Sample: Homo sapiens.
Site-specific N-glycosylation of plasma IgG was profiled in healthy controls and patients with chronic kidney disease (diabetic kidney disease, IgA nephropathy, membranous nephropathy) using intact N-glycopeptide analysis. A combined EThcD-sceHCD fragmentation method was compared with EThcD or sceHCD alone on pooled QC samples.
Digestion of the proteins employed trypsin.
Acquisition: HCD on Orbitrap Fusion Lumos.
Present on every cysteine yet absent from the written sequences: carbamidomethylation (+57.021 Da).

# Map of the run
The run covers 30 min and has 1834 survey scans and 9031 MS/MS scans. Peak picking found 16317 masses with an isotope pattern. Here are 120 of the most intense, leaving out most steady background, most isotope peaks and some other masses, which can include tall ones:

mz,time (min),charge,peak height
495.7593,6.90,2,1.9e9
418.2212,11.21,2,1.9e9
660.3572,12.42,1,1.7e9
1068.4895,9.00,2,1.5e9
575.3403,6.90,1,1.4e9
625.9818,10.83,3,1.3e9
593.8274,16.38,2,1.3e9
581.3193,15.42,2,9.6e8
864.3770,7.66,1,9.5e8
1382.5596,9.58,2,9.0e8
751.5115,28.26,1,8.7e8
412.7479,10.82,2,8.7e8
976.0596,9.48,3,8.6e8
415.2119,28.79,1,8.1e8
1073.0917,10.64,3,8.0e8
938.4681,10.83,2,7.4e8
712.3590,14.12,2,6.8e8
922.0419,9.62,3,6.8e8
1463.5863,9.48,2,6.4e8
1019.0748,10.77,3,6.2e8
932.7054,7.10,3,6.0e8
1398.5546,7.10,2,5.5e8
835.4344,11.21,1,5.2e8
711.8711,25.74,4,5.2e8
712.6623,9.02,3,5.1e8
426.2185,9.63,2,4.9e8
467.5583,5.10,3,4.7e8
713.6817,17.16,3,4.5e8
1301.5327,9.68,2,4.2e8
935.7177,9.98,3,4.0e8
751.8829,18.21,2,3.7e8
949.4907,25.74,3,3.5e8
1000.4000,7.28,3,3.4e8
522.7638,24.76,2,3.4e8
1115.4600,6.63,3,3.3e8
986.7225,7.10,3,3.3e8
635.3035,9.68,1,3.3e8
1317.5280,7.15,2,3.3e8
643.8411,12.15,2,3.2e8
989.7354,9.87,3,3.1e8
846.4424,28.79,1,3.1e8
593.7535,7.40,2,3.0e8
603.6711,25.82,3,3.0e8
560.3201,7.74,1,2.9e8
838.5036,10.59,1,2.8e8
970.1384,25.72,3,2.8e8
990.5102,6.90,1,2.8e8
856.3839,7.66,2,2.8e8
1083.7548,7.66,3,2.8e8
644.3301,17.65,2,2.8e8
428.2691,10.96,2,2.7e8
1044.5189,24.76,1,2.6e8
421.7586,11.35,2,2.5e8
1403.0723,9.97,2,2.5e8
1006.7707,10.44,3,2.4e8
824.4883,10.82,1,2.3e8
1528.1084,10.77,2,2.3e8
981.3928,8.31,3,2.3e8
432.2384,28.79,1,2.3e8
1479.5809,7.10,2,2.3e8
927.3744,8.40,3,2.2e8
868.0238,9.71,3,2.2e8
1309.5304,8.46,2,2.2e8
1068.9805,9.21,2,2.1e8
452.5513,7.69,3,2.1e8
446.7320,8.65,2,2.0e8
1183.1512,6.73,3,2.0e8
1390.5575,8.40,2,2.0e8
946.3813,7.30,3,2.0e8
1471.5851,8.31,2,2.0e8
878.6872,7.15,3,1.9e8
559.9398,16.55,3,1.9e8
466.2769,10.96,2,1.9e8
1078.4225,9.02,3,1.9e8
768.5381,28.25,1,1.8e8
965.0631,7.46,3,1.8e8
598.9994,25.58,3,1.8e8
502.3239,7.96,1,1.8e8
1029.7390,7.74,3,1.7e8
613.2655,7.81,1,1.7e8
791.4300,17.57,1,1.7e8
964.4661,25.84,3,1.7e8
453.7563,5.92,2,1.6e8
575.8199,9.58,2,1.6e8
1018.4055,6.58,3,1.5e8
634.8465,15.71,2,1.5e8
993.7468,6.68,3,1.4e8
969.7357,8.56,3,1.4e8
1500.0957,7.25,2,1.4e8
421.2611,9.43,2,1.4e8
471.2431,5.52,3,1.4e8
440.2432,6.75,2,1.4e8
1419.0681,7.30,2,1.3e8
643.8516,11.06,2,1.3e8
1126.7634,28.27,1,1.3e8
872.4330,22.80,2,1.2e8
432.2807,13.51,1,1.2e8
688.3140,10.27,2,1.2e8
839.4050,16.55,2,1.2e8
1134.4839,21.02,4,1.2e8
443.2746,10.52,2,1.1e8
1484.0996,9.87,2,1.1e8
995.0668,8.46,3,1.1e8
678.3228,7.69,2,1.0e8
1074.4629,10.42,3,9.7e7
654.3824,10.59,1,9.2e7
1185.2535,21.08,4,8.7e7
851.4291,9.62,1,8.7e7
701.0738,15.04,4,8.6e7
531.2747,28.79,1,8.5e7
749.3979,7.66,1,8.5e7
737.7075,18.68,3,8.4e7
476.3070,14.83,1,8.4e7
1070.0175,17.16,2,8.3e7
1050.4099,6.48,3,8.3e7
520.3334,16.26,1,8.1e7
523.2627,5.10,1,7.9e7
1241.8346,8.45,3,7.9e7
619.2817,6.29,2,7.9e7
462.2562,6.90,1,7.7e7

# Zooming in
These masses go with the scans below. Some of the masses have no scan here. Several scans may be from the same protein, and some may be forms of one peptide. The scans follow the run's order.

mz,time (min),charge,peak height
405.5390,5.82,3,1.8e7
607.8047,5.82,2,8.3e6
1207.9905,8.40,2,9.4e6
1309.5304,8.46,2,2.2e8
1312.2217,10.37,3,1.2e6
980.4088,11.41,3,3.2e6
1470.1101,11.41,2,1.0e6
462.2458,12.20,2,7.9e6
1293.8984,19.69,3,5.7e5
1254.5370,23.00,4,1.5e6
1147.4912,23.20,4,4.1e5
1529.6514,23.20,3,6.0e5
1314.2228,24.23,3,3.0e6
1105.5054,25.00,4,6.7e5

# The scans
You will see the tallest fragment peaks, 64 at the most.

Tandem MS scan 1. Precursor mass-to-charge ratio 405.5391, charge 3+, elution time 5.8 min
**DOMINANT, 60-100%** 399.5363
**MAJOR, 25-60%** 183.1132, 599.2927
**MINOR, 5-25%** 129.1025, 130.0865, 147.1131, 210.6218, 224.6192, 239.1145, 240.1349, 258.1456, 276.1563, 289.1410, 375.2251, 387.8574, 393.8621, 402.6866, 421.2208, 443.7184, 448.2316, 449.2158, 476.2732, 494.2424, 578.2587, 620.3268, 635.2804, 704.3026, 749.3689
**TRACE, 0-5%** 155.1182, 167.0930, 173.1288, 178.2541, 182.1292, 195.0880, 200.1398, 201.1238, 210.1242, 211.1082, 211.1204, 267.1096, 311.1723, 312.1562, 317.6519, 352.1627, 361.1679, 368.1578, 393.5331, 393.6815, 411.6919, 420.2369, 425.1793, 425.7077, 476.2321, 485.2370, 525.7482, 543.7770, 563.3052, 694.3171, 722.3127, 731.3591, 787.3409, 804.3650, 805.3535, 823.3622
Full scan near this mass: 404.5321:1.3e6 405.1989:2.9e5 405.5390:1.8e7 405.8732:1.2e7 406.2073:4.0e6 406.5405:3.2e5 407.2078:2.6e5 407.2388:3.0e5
Explained peaks: 147.1131 y1, 276.1563 y2, 375.2251 y3, 476.2732 y4, 563.3052 y5, 620.3268 y6, 749.3689 y7, 443.7184 y8(2+), 494.2424 y9(2+), 543.7770 y10(2+), 129.1025 y1-H2O, 130.0865 y1-NH3, 258.1456 y2-H2O, 731.3591 y7-H2O, 485.2370 y9-H2O(2+), 210.1242 b2-H2O, 211.1082 b2-NH3, 311.1723 b3-H2O, 312.1562 b3-NH3, 448.2316 b4-H2O, 449.2158 b4-NH3, 224.6192 b4-H2O(2+), 578.2587 b5-NH3, 289.1410 b5-H2O(2+), 635.2804 b6-NH3, 317.6519 b6-H2O(2+), 722.3127 b7-NH3, 361.1679 b7-H2O(2+), 823.3622 b8-NH3, 411.6919 b8-H2O(2+), 525.7482 b10-H2O(2+), 200.1398 a2, 399.5363 precursor-H2O(3+), 173.1288 int VT-CO, 183.1132 int VT-H2O, 201.1238 int VT, 211.1204 int TH-CO, 239.1145 int TH, 267.1096 int HE, 368.1578 int THE, 425.1793 int THEG
Proposed peptide: QVTHEGSTVEK (secure)
Source protein: Immunoglobulin lambda-1 light chain (P0DOX8) (or a close relative)

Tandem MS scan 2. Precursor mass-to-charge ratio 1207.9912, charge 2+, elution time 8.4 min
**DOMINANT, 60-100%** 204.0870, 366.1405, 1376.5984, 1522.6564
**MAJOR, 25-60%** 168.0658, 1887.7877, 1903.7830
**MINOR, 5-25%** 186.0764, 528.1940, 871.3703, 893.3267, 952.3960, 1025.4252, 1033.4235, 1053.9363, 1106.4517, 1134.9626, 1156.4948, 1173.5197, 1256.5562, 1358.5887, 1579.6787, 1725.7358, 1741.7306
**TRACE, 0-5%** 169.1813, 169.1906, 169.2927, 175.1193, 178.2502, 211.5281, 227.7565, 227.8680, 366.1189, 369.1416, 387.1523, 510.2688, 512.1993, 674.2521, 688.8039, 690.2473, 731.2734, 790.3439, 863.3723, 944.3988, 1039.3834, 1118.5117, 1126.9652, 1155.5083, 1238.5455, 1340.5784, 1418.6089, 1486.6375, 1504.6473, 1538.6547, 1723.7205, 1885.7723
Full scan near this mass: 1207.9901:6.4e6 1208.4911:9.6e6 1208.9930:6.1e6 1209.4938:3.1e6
Explained peaks: 175.1193 y1, 510.2688 y4, 387.1523 b3, 369.1416 b3-H2O, 168.0658 ox HexNAc-2H2O, 186.0764 ox HexNAc-H2O, 204.0870 ox HexNAc, 366.1405 ox HexHexNAc, 512.1993 ox HexHexNAcFuc, 528.1940 ox Hex2HexNAc, 688.8039 Y1(2+), 790.3439 Y2(2+), 863.3723 Y2+Fuc(2+), 871.3703 Y3(2+), 952.3960 Y4(2+), 1033.4235 Y5(2+), 1173.5197 Y0, 1376.5984 Y1, 1522.6564 Y1+Fuc, 1579.6787 Y2, 1725.7358 Y2+Fuc, 1741.7306 Y3, 1903.7830 Y4
Proposed peptide: EEQYN(+1241.45)STFR (probable)
Source protein: Immunoglobulin heavy constant gamma 3 (IGHG3, P01860)

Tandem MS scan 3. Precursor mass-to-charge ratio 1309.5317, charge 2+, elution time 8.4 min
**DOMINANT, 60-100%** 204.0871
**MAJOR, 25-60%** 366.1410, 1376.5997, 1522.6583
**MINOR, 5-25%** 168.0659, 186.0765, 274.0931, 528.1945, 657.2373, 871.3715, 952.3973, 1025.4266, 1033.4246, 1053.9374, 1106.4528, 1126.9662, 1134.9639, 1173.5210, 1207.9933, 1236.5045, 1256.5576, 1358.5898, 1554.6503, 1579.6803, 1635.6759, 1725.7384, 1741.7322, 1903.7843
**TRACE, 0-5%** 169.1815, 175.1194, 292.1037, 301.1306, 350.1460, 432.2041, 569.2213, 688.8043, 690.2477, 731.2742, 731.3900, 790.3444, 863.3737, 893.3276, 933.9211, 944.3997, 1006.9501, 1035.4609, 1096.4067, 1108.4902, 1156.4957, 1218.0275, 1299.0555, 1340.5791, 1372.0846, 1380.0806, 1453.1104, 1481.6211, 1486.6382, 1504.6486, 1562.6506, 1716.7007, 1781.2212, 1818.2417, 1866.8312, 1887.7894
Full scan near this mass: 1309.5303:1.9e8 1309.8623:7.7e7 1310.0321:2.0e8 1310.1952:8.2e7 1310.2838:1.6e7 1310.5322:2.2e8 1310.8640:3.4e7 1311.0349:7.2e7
Explained peaks: no assignments
Proposed peptide: none found

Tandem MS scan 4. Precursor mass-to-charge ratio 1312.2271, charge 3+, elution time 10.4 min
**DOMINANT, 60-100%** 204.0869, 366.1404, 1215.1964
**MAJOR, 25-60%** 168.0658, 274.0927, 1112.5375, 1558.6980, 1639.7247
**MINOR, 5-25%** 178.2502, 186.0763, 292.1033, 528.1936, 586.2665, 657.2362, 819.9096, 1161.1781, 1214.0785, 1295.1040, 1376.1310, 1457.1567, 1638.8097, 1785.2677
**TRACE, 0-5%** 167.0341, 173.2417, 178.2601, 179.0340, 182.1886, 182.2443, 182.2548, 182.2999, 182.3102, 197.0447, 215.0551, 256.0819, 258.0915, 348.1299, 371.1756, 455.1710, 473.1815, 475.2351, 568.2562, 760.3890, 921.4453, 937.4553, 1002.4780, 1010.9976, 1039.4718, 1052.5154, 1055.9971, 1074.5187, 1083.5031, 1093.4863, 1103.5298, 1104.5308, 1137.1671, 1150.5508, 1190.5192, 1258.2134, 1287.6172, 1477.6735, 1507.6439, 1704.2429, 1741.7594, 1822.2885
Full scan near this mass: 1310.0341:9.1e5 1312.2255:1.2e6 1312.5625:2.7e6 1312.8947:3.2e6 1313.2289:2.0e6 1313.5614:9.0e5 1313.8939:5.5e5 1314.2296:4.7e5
Explained peaks: 371.1756 b3, 586.2665 b5, 1150.5508 b10, 1287.6172 b11, 568.2562 b5-H2O, 168.0658 ox HexNAc-2H2O, 186.0763 ox HexNAc-H2O, 204.0869 ox HexNAc, 274.0927 ox NeuAc-H2O, 292.1033 ox NeuAc, 366.1404 ox HexHexNAc, 528.1936 ox Hex2HexNAc, 657.2362 ox HexHexNAcNeuAc, 1010.9976 Y0(2+), 1112.5375 Y1(2+), 1214.0785 Y2(2+), 1295.1040 Y3(2+), 1376.1310 Y4(2+), 1457.1567 Y5(2+), 258.0915 int PC, 473.1815 int PCSQ
Proposed peptide: IPCSQPPQIEHGTIN(+1913.68)SSR (probable)
Source protein: Complement factor H (CFH, P08603)

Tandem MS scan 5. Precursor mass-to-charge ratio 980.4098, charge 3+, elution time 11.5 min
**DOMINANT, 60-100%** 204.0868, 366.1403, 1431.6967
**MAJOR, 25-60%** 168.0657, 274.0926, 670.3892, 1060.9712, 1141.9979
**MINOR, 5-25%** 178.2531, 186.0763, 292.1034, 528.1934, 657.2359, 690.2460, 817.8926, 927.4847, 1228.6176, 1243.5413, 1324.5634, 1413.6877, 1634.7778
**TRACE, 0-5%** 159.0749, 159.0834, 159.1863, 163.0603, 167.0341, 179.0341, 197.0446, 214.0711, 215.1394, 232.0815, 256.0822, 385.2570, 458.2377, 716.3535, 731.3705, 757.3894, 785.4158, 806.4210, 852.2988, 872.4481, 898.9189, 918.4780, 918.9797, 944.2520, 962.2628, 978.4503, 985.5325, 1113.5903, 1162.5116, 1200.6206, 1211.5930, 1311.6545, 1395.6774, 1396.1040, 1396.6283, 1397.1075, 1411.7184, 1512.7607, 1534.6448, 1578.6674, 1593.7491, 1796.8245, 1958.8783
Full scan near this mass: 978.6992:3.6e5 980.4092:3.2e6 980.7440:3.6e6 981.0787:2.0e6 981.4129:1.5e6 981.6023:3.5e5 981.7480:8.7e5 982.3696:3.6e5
Explained peaks: 385.2570 y3, 670.3892 y6, 785.4158 y7, 872.4481 y8, 985.5325 y9, 168.0657 ox HexNAc-2H2O, 186.0763 ox HexNAc-H2O, 204.0868 ox HexNAc, 274.0926 ox NeuAc-H2O, 292.1034 ox NeuAc, 366.1403 ox HexHexNAc, 528.1934 ox Hex2HexNAc, 657.2359 ox HexHexNAcNeuAc, 716.3535 Y1(2+), 817.8926 Y2(2+), 898.9189 Y3(2+), 1060.9712 Y5(2+), 1228.6176 Y0, 1431.6967 Y1, 1634.7778 Y2, 1796.8245 Y3, 1958.8783 Y4
Proposed peptide: EN(+1710.60)ISDPTSPLR (probable)
Source protein: Immunoglobulin J chain (JCHAIN, P01591)

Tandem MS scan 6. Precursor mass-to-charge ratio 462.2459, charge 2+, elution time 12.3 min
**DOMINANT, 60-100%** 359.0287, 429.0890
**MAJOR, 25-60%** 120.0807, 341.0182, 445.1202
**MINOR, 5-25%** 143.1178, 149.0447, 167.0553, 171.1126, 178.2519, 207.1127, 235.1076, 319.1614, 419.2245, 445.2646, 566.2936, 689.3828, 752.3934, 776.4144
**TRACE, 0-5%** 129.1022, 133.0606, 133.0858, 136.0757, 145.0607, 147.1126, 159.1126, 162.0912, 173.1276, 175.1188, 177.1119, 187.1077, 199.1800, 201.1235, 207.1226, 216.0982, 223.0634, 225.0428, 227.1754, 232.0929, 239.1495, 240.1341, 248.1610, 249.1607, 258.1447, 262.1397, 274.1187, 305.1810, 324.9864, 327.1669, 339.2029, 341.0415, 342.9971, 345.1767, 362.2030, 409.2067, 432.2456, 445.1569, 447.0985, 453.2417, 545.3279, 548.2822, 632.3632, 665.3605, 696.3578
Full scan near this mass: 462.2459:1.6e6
Explained peaks: 147.1126 y1, 262.1397 y2, 319.1614 y3, 432.2456 y4, 545.3279 y5, 632.3632 y6, 689.3828 y7, 776.4144 y8, 235.1076 b2, 129.1022 y1-H2O, 274.1187 b3-H2O, 207.1127 a2, 453.2417 precursor-H2O(2+), 232.0929 int SGS, 240.1341 int GSI-H2O, 258.1447 int GSI, 345.1767 int SGSI, 120.0807 Imm-F
Proposed peptide: FSGSILGN(+0.98)K (probable)
Source protein: Immunoglobulin lambda variable 8-61 (IGLV8-61, A0A075B6I0)

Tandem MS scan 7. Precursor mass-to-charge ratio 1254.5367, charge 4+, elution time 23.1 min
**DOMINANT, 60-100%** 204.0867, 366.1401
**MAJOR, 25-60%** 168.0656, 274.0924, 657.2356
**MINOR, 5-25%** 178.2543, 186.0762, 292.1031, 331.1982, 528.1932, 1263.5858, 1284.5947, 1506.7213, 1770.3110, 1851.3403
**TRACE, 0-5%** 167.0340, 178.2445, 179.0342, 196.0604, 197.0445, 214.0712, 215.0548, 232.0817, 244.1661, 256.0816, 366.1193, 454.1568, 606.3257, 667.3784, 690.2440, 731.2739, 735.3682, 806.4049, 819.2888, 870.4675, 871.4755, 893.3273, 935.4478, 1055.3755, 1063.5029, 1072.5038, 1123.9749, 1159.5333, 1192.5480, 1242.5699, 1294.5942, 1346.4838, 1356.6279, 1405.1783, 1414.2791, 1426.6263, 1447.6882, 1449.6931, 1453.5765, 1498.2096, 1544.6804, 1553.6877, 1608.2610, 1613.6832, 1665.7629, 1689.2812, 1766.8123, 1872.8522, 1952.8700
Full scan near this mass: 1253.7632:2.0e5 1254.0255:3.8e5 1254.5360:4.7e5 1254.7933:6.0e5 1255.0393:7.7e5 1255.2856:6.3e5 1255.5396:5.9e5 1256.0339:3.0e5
Explained peaks: 244.1661 y2, 331.1982 y3, 606.3257 y5, 735.3682 y6, 806.4049 y7, 935.4478 y8, 1063.5029 y9, 1192.5480 y10, 1263.5858 y11, 1449.6931 y13, 1665.7629 y15, 1766.8123 y16, 667.3784 b6, 168.0656 ox HexNAc-2H2O, 186.0762 ox HexNAc-H2O, 204.0867 ox HexNAc, 274.0924 ox NeuAc-H2O, 292.1031 ox NeuAc, 366.1401 ox HexHexNAc, 528.1932 ox Hex2HexNAc, 657.2356 ox HexHexNAcNeuAc, 1072.5038 Y2(3+), 1405.1783 Y0(2+), 1506.7213 Y1(2+), 1608.2610 Y2(2+), 1689.2812 Y3(2+), 1770.3110 Y4(2+), 1851.3403 Y5(2+)
Proposed peptide: LPTQN(+2204.77)ITFQTESSVAEQEAEFQSPK isolated at M+1 (probable)
Source protein: Inter-alpha-trypsin inhibitor heavy chain H4 (ITIH4, Q14624)

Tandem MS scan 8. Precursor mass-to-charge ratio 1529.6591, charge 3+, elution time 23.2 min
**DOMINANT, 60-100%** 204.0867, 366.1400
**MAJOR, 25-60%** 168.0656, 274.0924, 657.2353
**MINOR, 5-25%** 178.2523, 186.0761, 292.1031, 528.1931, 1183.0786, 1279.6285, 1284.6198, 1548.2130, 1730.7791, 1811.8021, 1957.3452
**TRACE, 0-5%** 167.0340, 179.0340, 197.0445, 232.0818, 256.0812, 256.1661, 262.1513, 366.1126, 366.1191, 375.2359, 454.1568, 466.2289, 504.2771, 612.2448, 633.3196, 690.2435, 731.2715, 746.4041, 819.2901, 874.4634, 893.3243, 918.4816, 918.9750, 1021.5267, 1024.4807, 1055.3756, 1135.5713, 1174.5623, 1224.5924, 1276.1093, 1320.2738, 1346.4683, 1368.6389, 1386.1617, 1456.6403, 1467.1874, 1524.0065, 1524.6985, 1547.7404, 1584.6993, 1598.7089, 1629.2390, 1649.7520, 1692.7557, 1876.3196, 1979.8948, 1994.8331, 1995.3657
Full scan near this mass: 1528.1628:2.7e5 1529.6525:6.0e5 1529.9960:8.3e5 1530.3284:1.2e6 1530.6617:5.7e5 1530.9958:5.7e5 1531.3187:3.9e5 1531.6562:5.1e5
Explained peaks: 262.1513 y2, 375.2359 y3, 504.2771 y4, 633.3196 y5, 746.4041 y6, 874.4634 y7, 1021.5267 y8, 1135.5713 y9, 1279.6285 y11, 256.1661 b3, 168.0656 ox HexNAc-2H2O, 186.0761 ox HexNAc-H2O, 204.0867 ox HexNAc, 274.0924 ox NeuAc-H2O, 292.1031 ox NeuAc, 366.1400 ox HexHexNAc, 528.1931 ox Hex2HexNAc, 657.2353 ox HexHexNAcNeuAc, 1183.0786 Y0(2+), 1284.6198 Y1(2+), 1386.1617 Y2(2+), 1467.1874 Y3(2+), 1548.2130 Y4(2+), 1629.2390 Y5(2+)
Proposed peptide: AALAAFNAQNNGSNFQLEEISR carrying about 2222 Da of N-glycan of unsettled composition (probable)
Source protein: Alpha-2-HS-glycoprotein (AHSG, P02765)

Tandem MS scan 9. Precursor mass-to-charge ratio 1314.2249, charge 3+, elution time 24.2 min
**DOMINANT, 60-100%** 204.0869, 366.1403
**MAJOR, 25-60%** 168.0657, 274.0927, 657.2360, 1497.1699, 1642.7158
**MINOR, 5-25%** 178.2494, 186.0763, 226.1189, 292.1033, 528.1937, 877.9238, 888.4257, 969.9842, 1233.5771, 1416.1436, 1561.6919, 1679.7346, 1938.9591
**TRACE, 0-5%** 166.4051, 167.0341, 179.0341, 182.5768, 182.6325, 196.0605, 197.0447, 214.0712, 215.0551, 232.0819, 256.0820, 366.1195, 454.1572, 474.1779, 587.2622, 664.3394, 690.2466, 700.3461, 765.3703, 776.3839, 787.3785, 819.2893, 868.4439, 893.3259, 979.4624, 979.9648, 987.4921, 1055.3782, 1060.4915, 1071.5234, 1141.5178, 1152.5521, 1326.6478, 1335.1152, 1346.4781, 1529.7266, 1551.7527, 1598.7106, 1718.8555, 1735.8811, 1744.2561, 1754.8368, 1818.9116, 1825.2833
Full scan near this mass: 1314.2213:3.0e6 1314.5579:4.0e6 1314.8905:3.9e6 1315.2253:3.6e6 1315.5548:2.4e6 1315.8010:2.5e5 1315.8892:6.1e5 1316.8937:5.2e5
Explained peaks: 474.1779 y4, 587.2622 y5, 700.3461 y6, 787.3785 y7, 888.4257 y8, 987.4921 y9, 1326.6478 y12, 1551.7527 y14, 776.3839 y14(2+), 168.0657 ox HexNAc-2H2O, 186.0763 ox HexNAc-H2O, 204.0869 ox HexNAc, 274.0927 ox NeuAc-H2O, 292.1033 ox NeuAc, 366.1403 ox HexHexNAc, 528.1937 ox Hex2HexNAc, 657.2360 ox HexHexNAcNeuAc, 868.4439 Y0(2+), 969.9842 Y1(2+), 1071.5234 Y2(2+), 1152.5521 Y3(2+), 1233.5771 Y4(2+), 1735.8811 Y0, 1938.9591 Y1, 226.1189 int PQ, 664.3394 int PQPQNV
Proposed peptide: ALPQPQN(+2204.77)VTSLLGCTH (probable)
Source protein: Hemopexin (HPX, P02790)

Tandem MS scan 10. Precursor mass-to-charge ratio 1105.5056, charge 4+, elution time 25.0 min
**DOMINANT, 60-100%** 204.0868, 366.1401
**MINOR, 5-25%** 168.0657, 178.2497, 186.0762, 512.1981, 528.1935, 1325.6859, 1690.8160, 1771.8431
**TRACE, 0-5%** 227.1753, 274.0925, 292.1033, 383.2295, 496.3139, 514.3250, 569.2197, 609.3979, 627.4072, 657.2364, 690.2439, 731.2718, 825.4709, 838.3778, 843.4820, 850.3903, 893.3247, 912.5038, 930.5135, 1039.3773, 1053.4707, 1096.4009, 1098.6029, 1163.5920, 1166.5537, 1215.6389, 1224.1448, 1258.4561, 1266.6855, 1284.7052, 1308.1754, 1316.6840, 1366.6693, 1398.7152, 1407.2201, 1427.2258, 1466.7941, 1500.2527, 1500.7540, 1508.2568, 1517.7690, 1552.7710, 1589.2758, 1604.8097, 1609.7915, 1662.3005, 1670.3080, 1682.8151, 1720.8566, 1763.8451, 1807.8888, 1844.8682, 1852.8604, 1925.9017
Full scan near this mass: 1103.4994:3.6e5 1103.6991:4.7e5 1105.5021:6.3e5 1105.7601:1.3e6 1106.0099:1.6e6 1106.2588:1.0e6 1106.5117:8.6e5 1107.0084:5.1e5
Explained peaks: 850.3903 y8, 1163.5920 y11, 1517.7690 y15, 1604.8097 y16, 227.1753 b2, 514.3250 b5, 627.4072 b6, 843.4820 b8, 930.5135 b9, 1098.6029 b11, 1284.7052 b13, 1500.7540 y15-NH3, 496.3139 b5-H2O, 609.3979 b6-H2O, 825.4709 b8-H2O, 912.5038 b9-H2O, 1266.6855 b13-H2O, 168.0657 ox HexNAc-2H2O, 186.0762 ox HexNAc-H2O, 204.0868 ox HexNAc, 366.1401 ox HexHexNAc, 512.1981 ox HexHexNAcFuc, 528.1935 ox Hex2HexNAc, 1224.1448 Y0(2+), 1325.6859 Y1(2+), 1398.7152 Y1+Fuc(2+), 1427.2258 Y2(2+), 1500.2527 Y2+Fuc(2+), 1508.2568 Y3(2+), 1589.2758 Y4(2+), 1670.3080 Y5(2+)
Proposed peptide: LLISSLSESPASVSILSQADNTSK, glycosylated (about 1972 Da of glycan, composition uncertain) (probable)
Source protein: IgGFc-binding protein (FCGBP, Q9Y6R7)

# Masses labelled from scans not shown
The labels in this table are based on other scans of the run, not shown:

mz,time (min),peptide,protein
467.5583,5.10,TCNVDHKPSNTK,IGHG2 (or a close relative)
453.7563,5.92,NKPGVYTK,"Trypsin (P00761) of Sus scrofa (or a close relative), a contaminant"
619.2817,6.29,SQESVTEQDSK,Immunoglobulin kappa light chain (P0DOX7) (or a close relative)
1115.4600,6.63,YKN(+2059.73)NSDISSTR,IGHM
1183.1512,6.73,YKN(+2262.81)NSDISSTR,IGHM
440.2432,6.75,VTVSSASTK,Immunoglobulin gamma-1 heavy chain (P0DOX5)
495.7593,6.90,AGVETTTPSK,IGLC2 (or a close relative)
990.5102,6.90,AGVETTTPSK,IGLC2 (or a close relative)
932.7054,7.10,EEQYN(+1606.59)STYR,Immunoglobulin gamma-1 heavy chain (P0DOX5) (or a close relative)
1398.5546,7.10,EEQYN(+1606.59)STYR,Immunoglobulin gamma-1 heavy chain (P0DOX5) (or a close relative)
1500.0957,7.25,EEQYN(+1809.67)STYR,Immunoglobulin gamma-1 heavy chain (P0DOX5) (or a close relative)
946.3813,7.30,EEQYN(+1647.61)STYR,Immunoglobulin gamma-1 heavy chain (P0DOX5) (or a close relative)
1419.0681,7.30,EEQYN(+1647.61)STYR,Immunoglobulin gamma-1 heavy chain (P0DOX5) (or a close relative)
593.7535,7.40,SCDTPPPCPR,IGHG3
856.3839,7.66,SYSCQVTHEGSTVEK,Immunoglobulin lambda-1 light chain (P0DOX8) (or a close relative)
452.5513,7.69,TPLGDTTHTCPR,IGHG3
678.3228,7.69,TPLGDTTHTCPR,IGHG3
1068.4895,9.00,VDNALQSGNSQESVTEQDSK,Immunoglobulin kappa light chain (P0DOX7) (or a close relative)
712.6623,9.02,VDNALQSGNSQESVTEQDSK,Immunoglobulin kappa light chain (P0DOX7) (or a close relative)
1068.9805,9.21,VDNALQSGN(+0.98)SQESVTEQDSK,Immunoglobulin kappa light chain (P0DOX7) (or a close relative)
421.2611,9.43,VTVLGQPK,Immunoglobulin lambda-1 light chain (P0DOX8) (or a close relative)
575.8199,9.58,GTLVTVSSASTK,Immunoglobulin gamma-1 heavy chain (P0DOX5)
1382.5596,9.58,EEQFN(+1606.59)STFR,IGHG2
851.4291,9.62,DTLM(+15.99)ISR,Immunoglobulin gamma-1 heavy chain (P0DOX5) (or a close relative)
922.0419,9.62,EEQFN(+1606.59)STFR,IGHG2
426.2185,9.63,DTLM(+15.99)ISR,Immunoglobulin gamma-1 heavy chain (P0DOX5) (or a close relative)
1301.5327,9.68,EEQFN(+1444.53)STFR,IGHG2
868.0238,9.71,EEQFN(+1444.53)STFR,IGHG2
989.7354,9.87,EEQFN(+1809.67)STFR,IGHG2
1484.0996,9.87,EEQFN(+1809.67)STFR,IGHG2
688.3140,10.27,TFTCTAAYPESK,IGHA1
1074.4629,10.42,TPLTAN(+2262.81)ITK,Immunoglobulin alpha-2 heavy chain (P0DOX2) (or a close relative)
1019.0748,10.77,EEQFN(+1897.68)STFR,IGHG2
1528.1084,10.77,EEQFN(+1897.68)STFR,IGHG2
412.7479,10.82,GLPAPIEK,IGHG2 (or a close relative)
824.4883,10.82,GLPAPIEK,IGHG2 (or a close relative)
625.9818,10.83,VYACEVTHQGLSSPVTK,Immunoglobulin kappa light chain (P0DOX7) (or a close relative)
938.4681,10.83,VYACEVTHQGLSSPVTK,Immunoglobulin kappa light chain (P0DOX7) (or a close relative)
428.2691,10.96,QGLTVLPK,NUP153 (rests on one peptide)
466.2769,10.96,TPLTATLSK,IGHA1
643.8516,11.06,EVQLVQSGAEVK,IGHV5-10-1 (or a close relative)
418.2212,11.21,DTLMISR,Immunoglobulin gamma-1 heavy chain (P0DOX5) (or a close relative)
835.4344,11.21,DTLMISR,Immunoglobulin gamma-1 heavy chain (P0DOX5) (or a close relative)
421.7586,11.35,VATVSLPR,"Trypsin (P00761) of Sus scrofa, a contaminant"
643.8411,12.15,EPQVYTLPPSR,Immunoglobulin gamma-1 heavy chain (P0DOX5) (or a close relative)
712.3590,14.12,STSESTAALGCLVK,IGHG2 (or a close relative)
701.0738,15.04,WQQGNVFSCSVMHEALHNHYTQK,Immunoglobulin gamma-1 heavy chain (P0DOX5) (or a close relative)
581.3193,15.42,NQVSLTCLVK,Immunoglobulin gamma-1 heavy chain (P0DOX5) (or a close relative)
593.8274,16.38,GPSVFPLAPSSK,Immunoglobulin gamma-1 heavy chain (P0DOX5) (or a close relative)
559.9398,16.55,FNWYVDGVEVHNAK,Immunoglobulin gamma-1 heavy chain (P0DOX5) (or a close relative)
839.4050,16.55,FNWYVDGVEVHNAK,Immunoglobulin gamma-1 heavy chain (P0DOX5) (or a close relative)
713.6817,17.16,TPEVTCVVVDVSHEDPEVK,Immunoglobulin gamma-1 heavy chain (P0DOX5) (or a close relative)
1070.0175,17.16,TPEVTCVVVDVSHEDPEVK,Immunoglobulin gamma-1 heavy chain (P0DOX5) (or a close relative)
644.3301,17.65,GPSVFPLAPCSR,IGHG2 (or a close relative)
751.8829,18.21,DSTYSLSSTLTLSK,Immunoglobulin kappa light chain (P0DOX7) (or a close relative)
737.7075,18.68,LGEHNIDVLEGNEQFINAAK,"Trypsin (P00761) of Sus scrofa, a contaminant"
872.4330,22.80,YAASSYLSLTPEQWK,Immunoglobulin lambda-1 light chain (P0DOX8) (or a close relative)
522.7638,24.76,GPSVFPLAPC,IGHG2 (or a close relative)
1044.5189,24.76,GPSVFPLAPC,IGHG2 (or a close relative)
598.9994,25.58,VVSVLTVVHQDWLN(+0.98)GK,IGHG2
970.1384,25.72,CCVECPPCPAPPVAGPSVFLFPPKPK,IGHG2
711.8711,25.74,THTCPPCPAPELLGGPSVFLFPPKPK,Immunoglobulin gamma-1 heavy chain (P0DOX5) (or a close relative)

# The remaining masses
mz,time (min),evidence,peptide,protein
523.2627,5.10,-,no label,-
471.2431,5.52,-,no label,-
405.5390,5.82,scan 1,QVTHEGSTVEK,Immunoglobulin lambda-1 light chain (P0DOX8) (or a close relative)
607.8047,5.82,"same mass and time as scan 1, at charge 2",QVTHEGSTVEK,Immunoglobulin lambda-1 light chain (P0DOX8) (or a close relative)
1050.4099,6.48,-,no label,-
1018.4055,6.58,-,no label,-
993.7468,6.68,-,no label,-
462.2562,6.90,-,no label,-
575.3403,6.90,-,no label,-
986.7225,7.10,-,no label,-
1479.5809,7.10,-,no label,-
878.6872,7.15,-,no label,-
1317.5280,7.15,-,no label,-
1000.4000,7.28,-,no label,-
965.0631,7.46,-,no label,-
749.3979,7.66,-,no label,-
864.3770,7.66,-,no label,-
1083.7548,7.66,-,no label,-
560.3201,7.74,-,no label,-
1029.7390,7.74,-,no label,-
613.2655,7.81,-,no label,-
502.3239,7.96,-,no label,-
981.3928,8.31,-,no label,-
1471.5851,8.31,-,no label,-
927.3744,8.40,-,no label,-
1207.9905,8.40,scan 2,EEQYN(+1241.45)STFR,IGHG3
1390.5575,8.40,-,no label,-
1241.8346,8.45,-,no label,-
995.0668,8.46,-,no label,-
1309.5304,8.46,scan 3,no label,-
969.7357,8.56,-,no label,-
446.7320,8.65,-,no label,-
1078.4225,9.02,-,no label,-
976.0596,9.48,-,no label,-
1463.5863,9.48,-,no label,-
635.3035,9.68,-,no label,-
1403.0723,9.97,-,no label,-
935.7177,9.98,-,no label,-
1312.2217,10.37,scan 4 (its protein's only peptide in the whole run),IPCSQPPQIEHGTIN(+1913.68)SSR,CFH (rests on one peptide)
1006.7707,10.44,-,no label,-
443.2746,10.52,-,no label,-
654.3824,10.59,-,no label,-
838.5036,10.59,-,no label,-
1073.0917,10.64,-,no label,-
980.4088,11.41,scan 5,EN(+1710.60)ISDPTSPLR,JCHAIN
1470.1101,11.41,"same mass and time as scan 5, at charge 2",EN(+1710.60)ISDPTSPLR,JCHAIN
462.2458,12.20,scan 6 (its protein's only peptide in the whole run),FSGSILGN(+0.98)K,IGLV8-61 (rests on one peptide)
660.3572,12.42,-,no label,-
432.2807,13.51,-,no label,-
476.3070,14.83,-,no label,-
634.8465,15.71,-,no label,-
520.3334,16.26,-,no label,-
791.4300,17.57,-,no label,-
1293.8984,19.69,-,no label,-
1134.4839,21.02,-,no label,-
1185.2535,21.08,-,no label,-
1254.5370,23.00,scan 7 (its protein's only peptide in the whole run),LPTQN(+2204.77)ITFQTESSVAEQEAEFQSPK isolated at M+1,ITIH4 (rests on one peptide)
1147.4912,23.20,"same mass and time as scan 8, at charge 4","AALAAFNAQNNGSNFQLEEISR, glycosylated (about 2222 Da of glycan, composition uncertain)",AHSG
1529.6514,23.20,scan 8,AALAAFNAQNNGSNFQLEEISR carrying about 2222 Da of N-glycan of unsettled composition,AHSG
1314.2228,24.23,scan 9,ALPQPQN(+2204.77)VTSLLGCTH,HPX
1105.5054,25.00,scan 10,"LLISSLSESPASVSILSQADNTSK with an N-glycan of about 1972 Da, composition not settled",FCGBP
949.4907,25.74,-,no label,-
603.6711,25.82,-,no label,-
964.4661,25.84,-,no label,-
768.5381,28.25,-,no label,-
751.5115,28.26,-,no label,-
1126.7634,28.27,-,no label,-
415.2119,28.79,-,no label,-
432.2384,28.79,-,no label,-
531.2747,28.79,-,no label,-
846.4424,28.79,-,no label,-